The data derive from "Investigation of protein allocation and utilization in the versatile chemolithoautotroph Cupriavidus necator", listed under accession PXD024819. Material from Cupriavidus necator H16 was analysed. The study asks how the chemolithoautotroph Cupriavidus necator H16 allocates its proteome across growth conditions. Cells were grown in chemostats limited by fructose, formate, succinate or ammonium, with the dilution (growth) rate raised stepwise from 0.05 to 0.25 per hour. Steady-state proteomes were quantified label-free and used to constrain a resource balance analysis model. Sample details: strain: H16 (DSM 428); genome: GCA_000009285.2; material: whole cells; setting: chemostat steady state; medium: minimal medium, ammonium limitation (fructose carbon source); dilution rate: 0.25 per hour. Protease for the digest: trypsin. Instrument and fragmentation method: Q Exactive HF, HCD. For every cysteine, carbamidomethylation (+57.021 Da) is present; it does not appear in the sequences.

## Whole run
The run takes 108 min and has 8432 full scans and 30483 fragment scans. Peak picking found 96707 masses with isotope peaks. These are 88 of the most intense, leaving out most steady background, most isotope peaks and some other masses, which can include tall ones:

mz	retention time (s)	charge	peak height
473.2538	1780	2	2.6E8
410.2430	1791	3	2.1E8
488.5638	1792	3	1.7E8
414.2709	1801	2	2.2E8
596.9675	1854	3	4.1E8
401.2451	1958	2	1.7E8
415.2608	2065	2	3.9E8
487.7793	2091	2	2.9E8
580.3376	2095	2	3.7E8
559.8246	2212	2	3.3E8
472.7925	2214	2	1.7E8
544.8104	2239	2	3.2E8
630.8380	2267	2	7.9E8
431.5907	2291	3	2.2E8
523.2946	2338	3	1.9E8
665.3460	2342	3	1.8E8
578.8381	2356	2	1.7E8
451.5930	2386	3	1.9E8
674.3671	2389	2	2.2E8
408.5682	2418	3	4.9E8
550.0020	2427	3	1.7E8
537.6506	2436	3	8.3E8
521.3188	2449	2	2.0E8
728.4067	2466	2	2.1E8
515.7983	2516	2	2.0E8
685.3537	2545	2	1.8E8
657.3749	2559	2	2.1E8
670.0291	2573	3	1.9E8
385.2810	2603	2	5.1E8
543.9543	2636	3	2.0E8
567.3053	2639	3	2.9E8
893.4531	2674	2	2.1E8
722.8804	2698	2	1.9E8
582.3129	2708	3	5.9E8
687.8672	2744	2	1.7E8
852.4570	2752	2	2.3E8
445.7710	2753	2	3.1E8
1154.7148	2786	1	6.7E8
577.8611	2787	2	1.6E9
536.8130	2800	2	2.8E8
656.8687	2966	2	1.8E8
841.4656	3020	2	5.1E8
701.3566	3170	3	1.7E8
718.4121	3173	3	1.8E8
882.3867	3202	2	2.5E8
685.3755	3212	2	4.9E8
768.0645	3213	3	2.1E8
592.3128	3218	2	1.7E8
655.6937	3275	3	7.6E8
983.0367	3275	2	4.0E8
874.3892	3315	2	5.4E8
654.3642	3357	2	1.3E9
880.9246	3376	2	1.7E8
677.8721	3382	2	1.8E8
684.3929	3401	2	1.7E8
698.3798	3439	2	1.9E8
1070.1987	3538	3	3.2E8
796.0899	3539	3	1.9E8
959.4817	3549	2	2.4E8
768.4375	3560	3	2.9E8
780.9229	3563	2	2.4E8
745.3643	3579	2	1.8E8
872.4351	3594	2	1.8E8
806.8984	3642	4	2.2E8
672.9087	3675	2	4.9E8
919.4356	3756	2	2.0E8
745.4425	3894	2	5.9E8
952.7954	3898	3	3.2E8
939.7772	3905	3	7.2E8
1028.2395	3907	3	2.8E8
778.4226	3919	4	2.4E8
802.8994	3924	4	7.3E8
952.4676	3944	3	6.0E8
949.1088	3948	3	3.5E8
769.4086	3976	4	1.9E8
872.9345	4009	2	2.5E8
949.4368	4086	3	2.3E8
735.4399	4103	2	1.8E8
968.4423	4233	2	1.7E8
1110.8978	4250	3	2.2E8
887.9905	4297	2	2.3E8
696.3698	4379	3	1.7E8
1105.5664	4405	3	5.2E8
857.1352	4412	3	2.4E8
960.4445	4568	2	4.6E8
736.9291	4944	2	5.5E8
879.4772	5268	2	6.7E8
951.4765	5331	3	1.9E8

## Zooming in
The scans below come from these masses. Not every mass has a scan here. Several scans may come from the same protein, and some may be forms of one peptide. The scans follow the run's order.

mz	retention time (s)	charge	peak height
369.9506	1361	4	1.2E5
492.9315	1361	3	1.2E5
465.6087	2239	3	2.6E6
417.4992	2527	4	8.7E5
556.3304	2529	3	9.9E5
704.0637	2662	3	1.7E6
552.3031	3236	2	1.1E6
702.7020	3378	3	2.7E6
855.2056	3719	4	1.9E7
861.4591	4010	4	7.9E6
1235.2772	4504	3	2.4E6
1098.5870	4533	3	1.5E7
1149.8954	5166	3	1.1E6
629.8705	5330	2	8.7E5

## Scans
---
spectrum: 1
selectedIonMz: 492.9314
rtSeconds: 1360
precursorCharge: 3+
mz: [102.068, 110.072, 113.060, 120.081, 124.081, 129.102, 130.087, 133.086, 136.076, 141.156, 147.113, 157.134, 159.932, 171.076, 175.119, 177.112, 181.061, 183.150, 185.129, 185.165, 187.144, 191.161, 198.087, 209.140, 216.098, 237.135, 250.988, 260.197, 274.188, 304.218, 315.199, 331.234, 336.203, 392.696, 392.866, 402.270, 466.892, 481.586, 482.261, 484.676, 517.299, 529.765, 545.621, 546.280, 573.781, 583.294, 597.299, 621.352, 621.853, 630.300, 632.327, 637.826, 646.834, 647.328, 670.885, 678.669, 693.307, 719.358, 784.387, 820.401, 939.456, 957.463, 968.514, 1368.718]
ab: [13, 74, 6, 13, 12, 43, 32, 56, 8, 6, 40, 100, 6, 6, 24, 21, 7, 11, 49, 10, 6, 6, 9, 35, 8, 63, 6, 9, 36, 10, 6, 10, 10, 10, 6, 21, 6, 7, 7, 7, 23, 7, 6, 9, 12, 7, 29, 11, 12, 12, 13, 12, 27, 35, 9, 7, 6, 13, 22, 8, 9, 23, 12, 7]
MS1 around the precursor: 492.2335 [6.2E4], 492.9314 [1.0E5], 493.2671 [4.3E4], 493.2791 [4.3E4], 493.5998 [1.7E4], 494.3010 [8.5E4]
Call: ALVHVHTSN[Deamidated]N[Deamidated]AALK, probability 99%
Fragment annotation: {"110.07": "imm. H", "129.10": "y1-H2O", "130.09": "y1-NH3", "147.11": "y1", "157.13": "a2", "185.13": "b2", "209.14": "VH-CO internal", "237.14": "VH internal", "260.20": "y2", "331.23": "y3", "336.20": "VHV internal", "402.27": "y4", "517.30": "y5", "573.78": "b11^2+", "597.30": "y11^2+", "632.33": "y6", "637.83": "y12-H2O^2+", "646.83": "y12^2+", "719.36": "y7", "820.40": "y8", "939.46": "y9-H2O", "957.46": "y9"}

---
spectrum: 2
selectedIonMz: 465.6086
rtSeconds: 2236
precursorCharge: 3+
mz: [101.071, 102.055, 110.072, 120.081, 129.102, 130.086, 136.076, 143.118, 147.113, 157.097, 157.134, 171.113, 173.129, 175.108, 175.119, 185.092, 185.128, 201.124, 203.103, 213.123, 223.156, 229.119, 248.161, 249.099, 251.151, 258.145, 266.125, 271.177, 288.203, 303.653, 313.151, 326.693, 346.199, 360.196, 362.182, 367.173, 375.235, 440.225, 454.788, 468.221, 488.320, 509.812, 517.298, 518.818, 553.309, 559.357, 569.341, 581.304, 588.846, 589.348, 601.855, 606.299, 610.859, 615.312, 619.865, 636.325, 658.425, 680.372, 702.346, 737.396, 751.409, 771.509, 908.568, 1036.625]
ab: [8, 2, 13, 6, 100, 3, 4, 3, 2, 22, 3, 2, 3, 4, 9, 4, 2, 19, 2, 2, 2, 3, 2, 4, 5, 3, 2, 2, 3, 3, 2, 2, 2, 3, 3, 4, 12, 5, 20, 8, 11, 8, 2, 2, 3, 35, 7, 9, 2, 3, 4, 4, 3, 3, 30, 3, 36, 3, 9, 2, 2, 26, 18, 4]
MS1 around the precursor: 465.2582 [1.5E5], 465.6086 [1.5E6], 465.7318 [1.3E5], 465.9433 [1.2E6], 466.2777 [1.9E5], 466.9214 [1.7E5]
Call: GVTTQHLVALSLR, probability 99%
Fragment annotation: {"101.07": "imm. Q", "110.07": "imm. H", "129.10": "a2", "143.12": "VA-CO internal", "157.10": "b2", "157.13": "AL-CO internal", "171.11": "VA internal", "173.13": "VT-CO internal", "175.11": "TT-CO internal", "175.12": "y1", "185.09": "TT-H2O internal", "185.13": "AL internal", "201.12": "VT internal", "203.10": "TT internal", "223.16": "HL-CO internal", "251.15": "HL internal", "258.15": "b3", "266.13": "QH internal", "271.18": "y2-NH3", "288.20": "y2", "303.65": "b6-H2O^2+", "360.20": "b7-H2O^2+", "367.17": "TQH internal", "375.24": "y3", "454.79": "y8^2+", "468.22": "TTQH internal", "488.32": "y4", "509.81": "y9-H2O^2+", "518.82": "y9^2+", "559.36": "y5", "569.34": "y10^2+", "601.86": "b12-H2O^2+", "606.30": "b6-H2O", "610.86": "b12^2+", "619.87": "y11^2+", "658.43": "y6", "737.40": "b7", "771.51": "y7", "908.57": "y8", "1036.63": "y9"}

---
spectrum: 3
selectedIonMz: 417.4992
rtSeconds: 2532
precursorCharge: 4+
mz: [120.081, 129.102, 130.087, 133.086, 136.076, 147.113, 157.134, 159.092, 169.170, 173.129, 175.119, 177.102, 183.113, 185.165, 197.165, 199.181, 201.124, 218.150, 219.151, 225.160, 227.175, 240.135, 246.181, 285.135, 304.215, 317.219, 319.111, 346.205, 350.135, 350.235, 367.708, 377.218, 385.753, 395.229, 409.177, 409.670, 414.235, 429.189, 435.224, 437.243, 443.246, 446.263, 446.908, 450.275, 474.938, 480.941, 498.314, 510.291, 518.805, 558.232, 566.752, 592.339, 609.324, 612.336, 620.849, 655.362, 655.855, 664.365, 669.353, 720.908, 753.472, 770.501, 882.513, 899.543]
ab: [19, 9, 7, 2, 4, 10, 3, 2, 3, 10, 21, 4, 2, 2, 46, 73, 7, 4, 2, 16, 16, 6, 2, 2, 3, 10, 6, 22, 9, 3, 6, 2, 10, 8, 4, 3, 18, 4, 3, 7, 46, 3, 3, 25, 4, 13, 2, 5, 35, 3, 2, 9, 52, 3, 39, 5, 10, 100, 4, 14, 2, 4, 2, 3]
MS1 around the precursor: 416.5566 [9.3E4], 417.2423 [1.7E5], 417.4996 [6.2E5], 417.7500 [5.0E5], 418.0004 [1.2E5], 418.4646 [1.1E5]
Call: LILSGFHEAALALRR, probability 99%
Fragment annotation: {"120.08": "imm. F", "173.13": "LS-CO internal", "175.12": "y1", "183.11": "LS-H2O internal", "199.18": "a2", "201.12": "LS internal", "227.18": "b2", "285.14": "FH internal", "346.21": "y9^3+", "350.24": "y6^2+", "385.75": "y7^2+", "395.23": "y10^3+", "414.24": "y11^3+", "429.19": "SGFH internal", "443.25": "y12^3+", "450.28": "y8^2+", "480.94": "y13^3+", "498.31": "y4-NH3", "510.29": "y9-NH3^2+", "518.81": "y9^2+", "592.34": "y10^2+", "620.85": "y11^2+", "655.36": "y12-H2O^2+", "655.86": "y12-NH3^2+", "664.37": "y12^2+", "720.91": "y13^2+", "753.47": "y7-NH3", "770.50": "y7", "882.51": "y8-NH3", "899.54": "y8"}

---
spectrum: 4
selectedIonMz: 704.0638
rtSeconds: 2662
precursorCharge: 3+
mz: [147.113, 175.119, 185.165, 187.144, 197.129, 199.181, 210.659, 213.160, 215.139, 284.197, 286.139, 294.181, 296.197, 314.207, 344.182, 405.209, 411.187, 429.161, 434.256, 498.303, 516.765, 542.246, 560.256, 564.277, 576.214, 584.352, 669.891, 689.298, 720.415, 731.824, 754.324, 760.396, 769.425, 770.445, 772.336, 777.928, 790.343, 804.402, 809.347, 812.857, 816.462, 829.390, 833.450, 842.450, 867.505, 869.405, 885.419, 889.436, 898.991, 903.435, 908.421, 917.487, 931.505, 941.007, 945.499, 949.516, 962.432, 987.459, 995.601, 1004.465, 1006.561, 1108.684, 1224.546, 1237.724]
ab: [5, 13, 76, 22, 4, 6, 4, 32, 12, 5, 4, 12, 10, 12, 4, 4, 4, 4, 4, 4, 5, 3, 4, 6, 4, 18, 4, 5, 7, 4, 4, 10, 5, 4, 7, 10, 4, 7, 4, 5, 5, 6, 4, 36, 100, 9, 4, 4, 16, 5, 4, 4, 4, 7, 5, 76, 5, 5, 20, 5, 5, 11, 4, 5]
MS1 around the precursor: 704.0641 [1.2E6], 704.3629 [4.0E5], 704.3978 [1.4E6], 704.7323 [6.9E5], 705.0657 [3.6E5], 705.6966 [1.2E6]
Call: VITIEDTTELKPSVPNVVR, probability 99%
Fragment annotation: {"175.12": "y1", "185.17": "a2", "187.14": "IT-CO internal", "197.13": "VP internal", "213.16": "b2", "215.14": "IT internal", "296.20": "b3-H2O", "314.21": "b3", "344.18": "TIE internal", "434.26": "y8^2+", "498.30": "y9^2+", "584.35": "y5", "669.89": "y12^2+", "720.42": "y13^2+", "770.45": "y7", "777.93": "y14^2+", "833.45": "y15-H2O^2+", "842.45": "y15^2+", "867.51": "y8", "898.99": "y16^2+", "941.01": "y17-NH3^2+", "949.52": "y17^2+", "995.60": "y9", "1108.68": "y10", "1237.72": "y11"}

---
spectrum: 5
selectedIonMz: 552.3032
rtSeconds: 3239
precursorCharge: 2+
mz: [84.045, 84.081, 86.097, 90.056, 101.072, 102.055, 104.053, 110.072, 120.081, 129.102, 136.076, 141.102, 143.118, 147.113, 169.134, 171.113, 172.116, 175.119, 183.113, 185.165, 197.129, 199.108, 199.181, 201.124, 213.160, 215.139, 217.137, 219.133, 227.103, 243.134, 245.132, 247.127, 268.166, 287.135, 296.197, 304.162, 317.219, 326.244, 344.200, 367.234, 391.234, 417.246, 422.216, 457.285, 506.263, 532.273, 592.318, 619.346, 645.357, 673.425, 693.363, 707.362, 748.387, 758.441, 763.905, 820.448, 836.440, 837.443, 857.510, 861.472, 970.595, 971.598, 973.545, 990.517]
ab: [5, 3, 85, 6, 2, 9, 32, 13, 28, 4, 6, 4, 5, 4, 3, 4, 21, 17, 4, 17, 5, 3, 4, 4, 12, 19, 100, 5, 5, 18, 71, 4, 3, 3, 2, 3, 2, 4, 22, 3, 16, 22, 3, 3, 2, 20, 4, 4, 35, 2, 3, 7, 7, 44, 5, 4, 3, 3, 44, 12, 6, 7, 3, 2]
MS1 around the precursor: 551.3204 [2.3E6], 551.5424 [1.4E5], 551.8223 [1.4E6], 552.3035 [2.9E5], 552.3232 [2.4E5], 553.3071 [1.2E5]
Call: LEIEIDPFK, probability 99%
Fragment annotation: {"84.05": "imm. E-H2O", "84.08": "imm. K-NH3", "86.10": "imm. L/I", "102.06": "imm. E", "120.08": "imm. F", "129.10": "y1-H2O", "147.11": "y1", "215.14": "a2", "243.13": "b2", "391.23": "y3", "506.26": "y4", "619.35": "y5", "748.39": "y6", "861.47": "y7", "990.52": "y8"}
Likely also present: MLVLIDIER [z=2] - y1 175.12, b2 245.13, y2 304.16, b3 344.20, y3 417.25, b4 457.29, y4 532.27, y5 645.36, y6 758.44, y7 857.51, y8 970.60

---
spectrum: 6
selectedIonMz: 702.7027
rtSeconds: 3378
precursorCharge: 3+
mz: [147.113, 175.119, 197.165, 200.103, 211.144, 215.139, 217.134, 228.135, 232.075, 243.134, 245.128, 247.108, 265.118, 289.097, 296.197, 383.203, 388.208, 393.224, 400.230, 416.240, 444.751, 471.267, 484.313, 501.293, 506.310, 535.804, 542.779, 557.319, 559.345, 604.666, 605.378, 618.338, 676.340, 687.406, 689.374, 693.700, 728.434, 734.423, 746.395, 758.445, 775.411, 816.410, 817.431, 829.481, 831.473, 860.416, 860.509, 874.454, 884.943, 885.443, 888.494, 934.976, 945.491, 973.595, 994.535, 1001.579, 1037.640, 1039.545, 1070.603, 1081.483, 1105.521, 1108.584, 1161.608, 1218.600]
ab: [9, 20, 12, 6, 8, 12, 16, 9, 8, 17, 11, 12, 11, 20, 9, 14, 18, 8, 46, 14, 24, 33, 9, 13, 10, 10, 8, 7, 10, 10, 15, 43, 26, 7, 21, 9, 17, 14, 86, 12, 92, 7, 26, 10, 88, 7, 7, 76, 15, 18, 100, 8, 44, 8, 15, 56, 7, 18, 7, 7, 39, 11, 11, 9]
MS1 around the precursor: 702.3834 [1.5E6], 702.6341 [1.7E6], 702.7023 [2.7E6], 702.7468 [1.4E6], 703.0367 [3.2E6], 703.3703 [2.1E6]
Call: RFDVSAVLICAGAGAFAPQR, probability 99%
Fragment annotation: {"175.12": "y1", "200.10": "AGA internal", "232.08": "CA internal", "289.10": "CAG internal", "383.20": "y3-NH3", "388.21": "b7^2+", "400.23": "y3", "444.75": "b8^2+", "471.27": "y4", "501.29": "b9^2+", "618.34": "y5", "676.34": "b6", "689.37": "y6", "746.40": "y7", "775.41": "b7", "817.43": "y8", "874.45": "y9", "888.49": "b8", "945.49": "y10", "1001.58": "b9", "1105.52": "y11", "1161.61": "b10", "1218.60": "y12"}
Likely also present: KIELPFPLVHIDTGHNYPEVIAFR [z=4] - y3 393.22, b4 484.31, y4 506.31, y5 605.38, b6 728.43, y6 734.42, y7 831.47, y8 994.54, b9 1037.64, y9 1108.58

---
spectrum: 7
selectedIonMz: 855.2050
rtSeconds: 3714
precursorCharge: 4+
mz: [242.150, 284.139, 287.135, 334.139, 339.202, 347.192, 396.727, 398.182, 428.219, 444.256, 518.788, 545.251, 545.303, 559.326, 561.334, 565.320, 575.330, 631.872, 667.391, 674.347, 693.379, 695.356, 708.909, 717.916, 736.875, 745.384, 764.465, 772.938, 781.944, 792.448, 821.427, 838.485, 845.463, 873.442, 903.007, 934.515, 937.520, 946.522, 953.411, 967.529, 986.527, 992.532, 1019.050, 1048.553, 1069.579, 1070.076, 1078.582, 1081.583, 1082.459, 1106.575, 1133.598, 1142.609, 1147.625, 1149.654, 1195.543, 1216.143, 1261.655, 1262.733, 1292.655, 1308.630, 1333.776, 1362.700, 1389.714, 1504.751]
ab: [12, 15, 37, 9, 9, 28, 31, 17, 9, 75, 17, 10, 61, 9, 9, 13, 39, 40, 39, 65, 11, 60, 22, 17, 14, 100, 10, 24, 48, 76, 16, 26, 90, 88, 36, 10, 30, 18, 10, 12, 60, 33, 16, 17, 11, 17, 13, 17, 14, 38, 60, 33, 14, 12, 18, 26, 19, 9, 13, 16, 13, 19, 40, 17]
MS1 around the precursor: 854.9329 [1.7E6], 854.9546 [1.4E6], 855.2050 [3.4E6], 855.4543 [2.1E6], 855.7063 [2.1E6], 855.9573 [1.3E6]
Call: RATVHQVPFLLATQIESYTQFLQAETPTAR via the M+1 peak, probability 99%
Fragment annotation: {"242.15": "QI internal", "347.19": "b6^2+", "396.73": "b7^2+", "428.22": "y8-H2O^2+", "444.26": "y4", "518.79": "b9^2+", "545.30": "y5", "559.33": "b15^3+", "565.32": "b5", "575.33": "b10^2+", "631.87": "b11^2+", "667.39": "b12^2+", "674.35": "y6", "693.38": "b6", "708.91": "b13-H2O^2+", "717.92": "b13^2+", "745.38": "y7", "772.94": "b14-H2O^2+", "781.94": "b14^2+", "792.45": "b7", "838.49": "b15^2+", "873.44": "y8", "903.01": "b16^2+", "937.52": "b17-H2O^2+", "946.52": "b17^2+", "986.53": "y9", "1019.05": "b18-H2O^2+", "1069.58": "b19-H2O^2+", "1070.08": "b19-H2O^2+ isotope", "1078.58": "b19^2+", "1133.60": "y10", "1142.61": "b20^2+", "1149.65": "b10", "1216.14": "b21^2+", "1261.66": "y11", "1262.73": "b11", "1333.78": "b12", "1362.70": "y12"}

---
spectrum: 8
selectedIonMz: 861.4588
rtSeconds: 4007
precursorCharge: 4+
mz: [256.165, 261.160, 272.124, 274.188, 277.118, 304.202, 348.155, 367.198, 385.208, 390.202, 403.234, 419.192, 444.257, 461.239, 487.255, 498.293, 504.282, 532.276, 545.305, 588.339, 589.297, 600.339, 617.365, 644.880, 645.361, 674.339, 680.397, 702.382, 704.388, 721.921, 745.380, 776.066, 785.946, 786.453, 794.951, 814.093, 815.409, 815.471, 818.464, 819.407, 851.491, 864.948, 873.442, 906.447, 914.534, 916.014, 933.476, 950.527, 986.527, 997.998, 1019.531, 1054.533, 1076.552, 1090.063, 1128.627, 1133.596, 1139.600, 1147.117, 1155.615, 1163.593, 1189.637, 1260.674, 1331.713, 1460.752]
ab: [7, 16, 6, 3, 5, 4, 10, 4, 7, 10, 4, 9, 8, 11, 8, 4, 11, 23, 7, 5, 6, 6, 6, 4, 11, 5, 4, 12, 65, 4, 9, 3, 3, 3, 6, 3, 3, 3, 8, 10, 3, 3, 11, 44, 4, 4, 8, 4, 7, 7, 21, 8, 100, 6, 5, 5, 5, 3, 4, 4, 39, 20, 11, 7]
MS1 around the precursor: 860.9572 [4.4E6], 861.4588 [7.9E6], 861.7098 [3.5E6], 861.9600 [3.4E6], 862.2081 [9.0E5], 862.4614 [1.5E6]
Call: [Delta:H(2)C(2)]-RATVHQVPFLLATQIESYTQFLQAETPTAR, probability 25%
Fragment annotation: {"444.26": "y4", "545.31": "y5", "588.34": "b10^2+", "644.88": "b11^2+", "680.40": "b12^2+", "721.92": "b13-H2O^2+", "745.38": "y7", "785.95": "b14-H2O^2+", "786.45": "b14-H2O^2+ isotope", "794.95": "b14^2+", "818.46": "b7", "851.49": "b15^2+", "873.44": "y8", "916.01": "b16^2+", "950.53": "b17-H2O^2+", "986.53": "y9", "1133.60": "y10", "1155.62": "b20^2+"}

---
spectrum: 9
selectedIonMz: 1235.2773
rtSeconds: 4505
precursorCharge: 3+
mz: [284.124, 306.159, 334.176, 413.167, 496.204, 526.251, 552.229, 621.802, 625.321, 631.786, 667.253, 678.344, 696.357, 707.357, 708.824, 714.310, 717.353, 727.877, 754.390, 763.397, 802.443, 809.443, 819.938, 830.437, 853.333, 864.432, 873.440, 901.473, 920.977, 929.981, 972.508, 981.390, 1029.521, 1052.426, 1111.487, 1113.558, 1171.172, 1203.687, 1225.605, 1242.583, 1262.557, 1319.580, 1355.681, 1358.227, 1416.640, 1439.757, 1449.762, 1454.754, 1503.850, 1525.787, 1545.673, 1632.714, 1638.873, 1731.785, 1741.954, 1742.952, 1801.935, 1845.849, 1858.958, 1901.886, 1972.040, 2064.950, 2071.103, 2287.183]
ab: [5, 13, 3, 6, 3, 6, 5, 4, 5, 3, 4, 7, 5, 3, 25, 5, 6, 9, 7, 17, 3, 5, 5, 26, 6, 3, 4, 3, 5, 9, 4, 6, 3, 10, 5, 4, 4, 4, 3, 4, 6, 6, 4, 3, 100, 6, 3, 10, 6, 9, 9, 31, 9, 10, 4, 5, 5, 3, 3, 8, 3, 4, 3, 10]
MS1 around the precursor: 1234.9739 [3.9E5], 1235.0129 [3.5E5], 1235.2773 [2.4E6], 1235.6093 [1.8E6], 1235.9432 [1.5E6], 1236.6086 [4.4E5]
Call: TRDGSTVLPADELVALYGLVSEPGPIAQWDMDMR via the M+1 peak, probability 99%
Fragment annotation: {"284.12": "PAD internal", "306.16": "y2", "334.18": "LYG internal", "413.17": "PADE internal", "526.25": "PADEL internal", "552.23": "y4", "621.80": "b12^2+", "625.32": "PADELV internal", "631.79": "y10^2+", "667.25": "y5", "678.34": "b13^2+", "708.82": "y12^2+", "717.35": "b7", "727.88": "b14^2+", "754.39": "b15-H2O^2+", "763.40": "b15^2+", "802.44": "a8", "819.94": "b16^2+", "830.44": "b8", "853.33": "y6", "901.47": "b17^2+", "920.98": "b18-H2O^2+", "929.98": "b18^2+", "981.39": "y7", "1052.43": "y8", "1113.56": "b11", "1262.56": "y10", "1319.58": "y11", "1355.68": "b13", "1416.64": "y12", "1454.75": "b14", "1525.79": "b15", "1545.67": "y13", "1632.71": "y14", "1638.87": "b16", "1731.79": "y15", "1801.94": "b17", "1858.96": "b18", "1901.89": "y17", "1972.04": "b19", "2064.95": "y18", "2071.10": "b20", "2287.18": "b22"}

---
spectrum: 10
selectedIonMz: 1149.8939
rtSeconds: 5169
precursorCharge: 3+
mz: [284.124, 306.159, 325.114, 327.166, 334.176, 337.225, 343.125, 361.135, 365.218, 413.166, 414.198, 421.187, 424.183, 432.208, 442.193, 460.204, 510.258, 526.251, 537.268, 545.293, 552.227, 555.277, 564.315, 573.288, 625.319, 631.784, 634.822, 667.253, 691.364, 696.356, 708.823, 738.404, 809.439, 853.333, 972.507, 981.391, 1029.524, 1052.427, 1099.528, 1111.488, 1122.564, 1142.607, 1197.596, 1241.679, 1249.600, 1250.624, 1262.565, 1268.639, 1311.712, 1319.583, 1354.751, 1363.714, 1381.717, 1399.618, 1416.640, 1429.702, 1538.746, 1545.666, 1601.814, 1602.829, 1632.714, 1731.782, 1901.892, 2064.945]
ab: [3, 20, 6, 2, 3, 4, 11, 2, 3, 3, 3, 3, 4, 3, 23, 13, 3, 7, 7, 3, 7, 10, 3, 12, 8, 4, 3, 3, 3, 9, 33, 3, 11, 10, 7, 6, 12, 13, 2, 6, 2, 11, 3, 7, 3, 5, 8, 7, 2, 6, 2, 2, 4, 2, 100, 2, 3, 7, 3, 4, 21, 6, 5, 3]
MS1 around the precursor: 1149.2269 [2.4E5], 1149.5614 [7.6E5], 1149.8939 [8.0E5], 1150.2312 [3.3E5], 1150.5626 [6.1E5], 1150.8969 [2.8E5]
Call: DGSTVLPADELVALYGLVSEPGPIAQWDMDMR via the M+2 peak, probability 99%
Fragment annotation: {"284.12": "PAD internal", "306.16": "y2", "334.18": "LYG internal", "343.13": "b4-H2O", "361.14": "b4", "365.22": "PGPI internal", "413.17": "PADE internal", "421.19": "y3", "432.21": "a5", "442.19": "b5-H2O", "460.20": "b5", "526.25": "PADEL internal", "545.29": "a6", "552.23": "y4", "555.28": "b6-H2O", "564.32": "PGPIAQ internal", "573.29": "b6", "625.32": "PADELV internal", "631.78": "y10^2+", "667.25": "y5", "708.82": "y12^2+", "853.33": "y6", "981.39": "y7", "1052.43": "y8", "1197.60": "b12", "1250.62": "b13-H2O", "1262.57": "y10", "1268.64": "b13", "1319.58": "y11", "1363.71": "b14-H2O", "1381.72": "b14", "1399.62": "y12-NH3", "1416.64": "y12", "1601.81": "b16", "1602.83": "b16 isotope", "1632.71": "y14", "1731.78": "y15", "1901.89": "y17", "2064.95": "y18"}

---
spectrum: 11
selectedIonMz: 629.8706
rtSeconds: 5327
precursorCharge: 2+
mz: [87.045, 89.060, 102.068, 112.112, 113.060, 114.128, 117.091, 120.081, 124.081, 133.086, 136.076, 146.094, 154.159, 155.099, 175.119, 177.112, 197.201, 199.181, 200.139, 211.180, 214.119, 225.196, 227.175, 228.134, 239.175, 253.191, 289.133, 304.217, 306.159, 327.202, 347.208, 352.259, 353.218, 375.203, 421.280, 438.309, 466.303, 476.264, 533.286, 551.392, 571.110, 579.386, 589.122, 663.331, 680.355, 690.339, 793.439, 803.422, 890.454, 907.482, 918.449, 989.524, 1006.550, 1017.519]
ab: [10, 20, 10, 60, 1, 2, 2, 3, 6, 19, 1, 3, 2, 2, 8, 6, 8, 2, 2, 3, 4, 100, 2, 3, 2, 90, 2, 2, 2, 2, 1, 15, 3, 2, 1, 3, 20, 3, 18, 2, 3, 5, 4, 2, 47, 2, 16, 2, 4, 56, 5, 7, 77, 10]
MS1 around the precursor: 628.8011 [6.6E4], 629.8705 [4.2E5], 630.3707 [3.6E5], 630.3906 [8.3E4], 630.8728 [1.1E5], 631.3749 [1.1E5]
Call: no peptide assigned

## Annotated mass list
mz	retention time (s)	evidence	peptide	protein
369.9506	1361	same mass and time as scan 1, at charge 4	ALVHVHTSN[Deamidated]N[Deamidated]AALK	H16_A1199
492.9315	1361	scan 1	ALVHVHTSN[Deamidated]N[Deamidated]AALK	H16_A1199
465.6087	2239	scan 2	GVTTQHLVALSLR	trbB
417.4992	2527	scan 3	LILSGFHEAALALRR	H16_A1199
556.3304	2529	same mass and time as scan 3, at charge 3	LILSGFHEAALALRR	H16_A1199
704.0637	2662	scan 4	VITIEDTTELKPSVPNVVR	trbB
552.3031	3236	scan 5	LEIEIDPFK	trbB
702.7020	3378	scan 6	RFDVSAVLICAGAGAFAPQR	H16_A1199
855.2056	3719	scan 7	RATVHQVPFLLATQIESYTQFLQAETPTAR via the M+1 peak	rpoB
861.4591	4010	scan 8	[Delta:H(2)C(2)]-RATVHQVPFLLATQIESYTQFLQAETPTAR (only a guess)	rpoB, if the peptide is right
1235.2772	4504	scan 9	TRDGSTVLPADELVALYGLVSEPGPIAQWDMDMR via the M+1 peak	H16_A1199
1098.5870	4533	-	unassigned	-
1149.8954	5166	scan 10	DGSTVLPADELVALYGLVSEPGPIAQWDMDMR via the M+2 peak	H16_A1199
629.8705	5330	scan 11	unassigned	-

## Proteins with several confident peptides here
- Scans 1, 3, 6, 9 and 10: 5 peptides of Ferredoxin--NADP reductase 1 (H16_A1199, Q0KCD1). These scans cover residues 127-146, 252-285, 318-332 and 342-355 of its 361 residues.
- Scans 2, 4 and 5: 3 peptides of CpaF family protein (trbB, Q7WWY3). These scans cover residues 62-70, 203-221 and 229-241 of its 349 residues.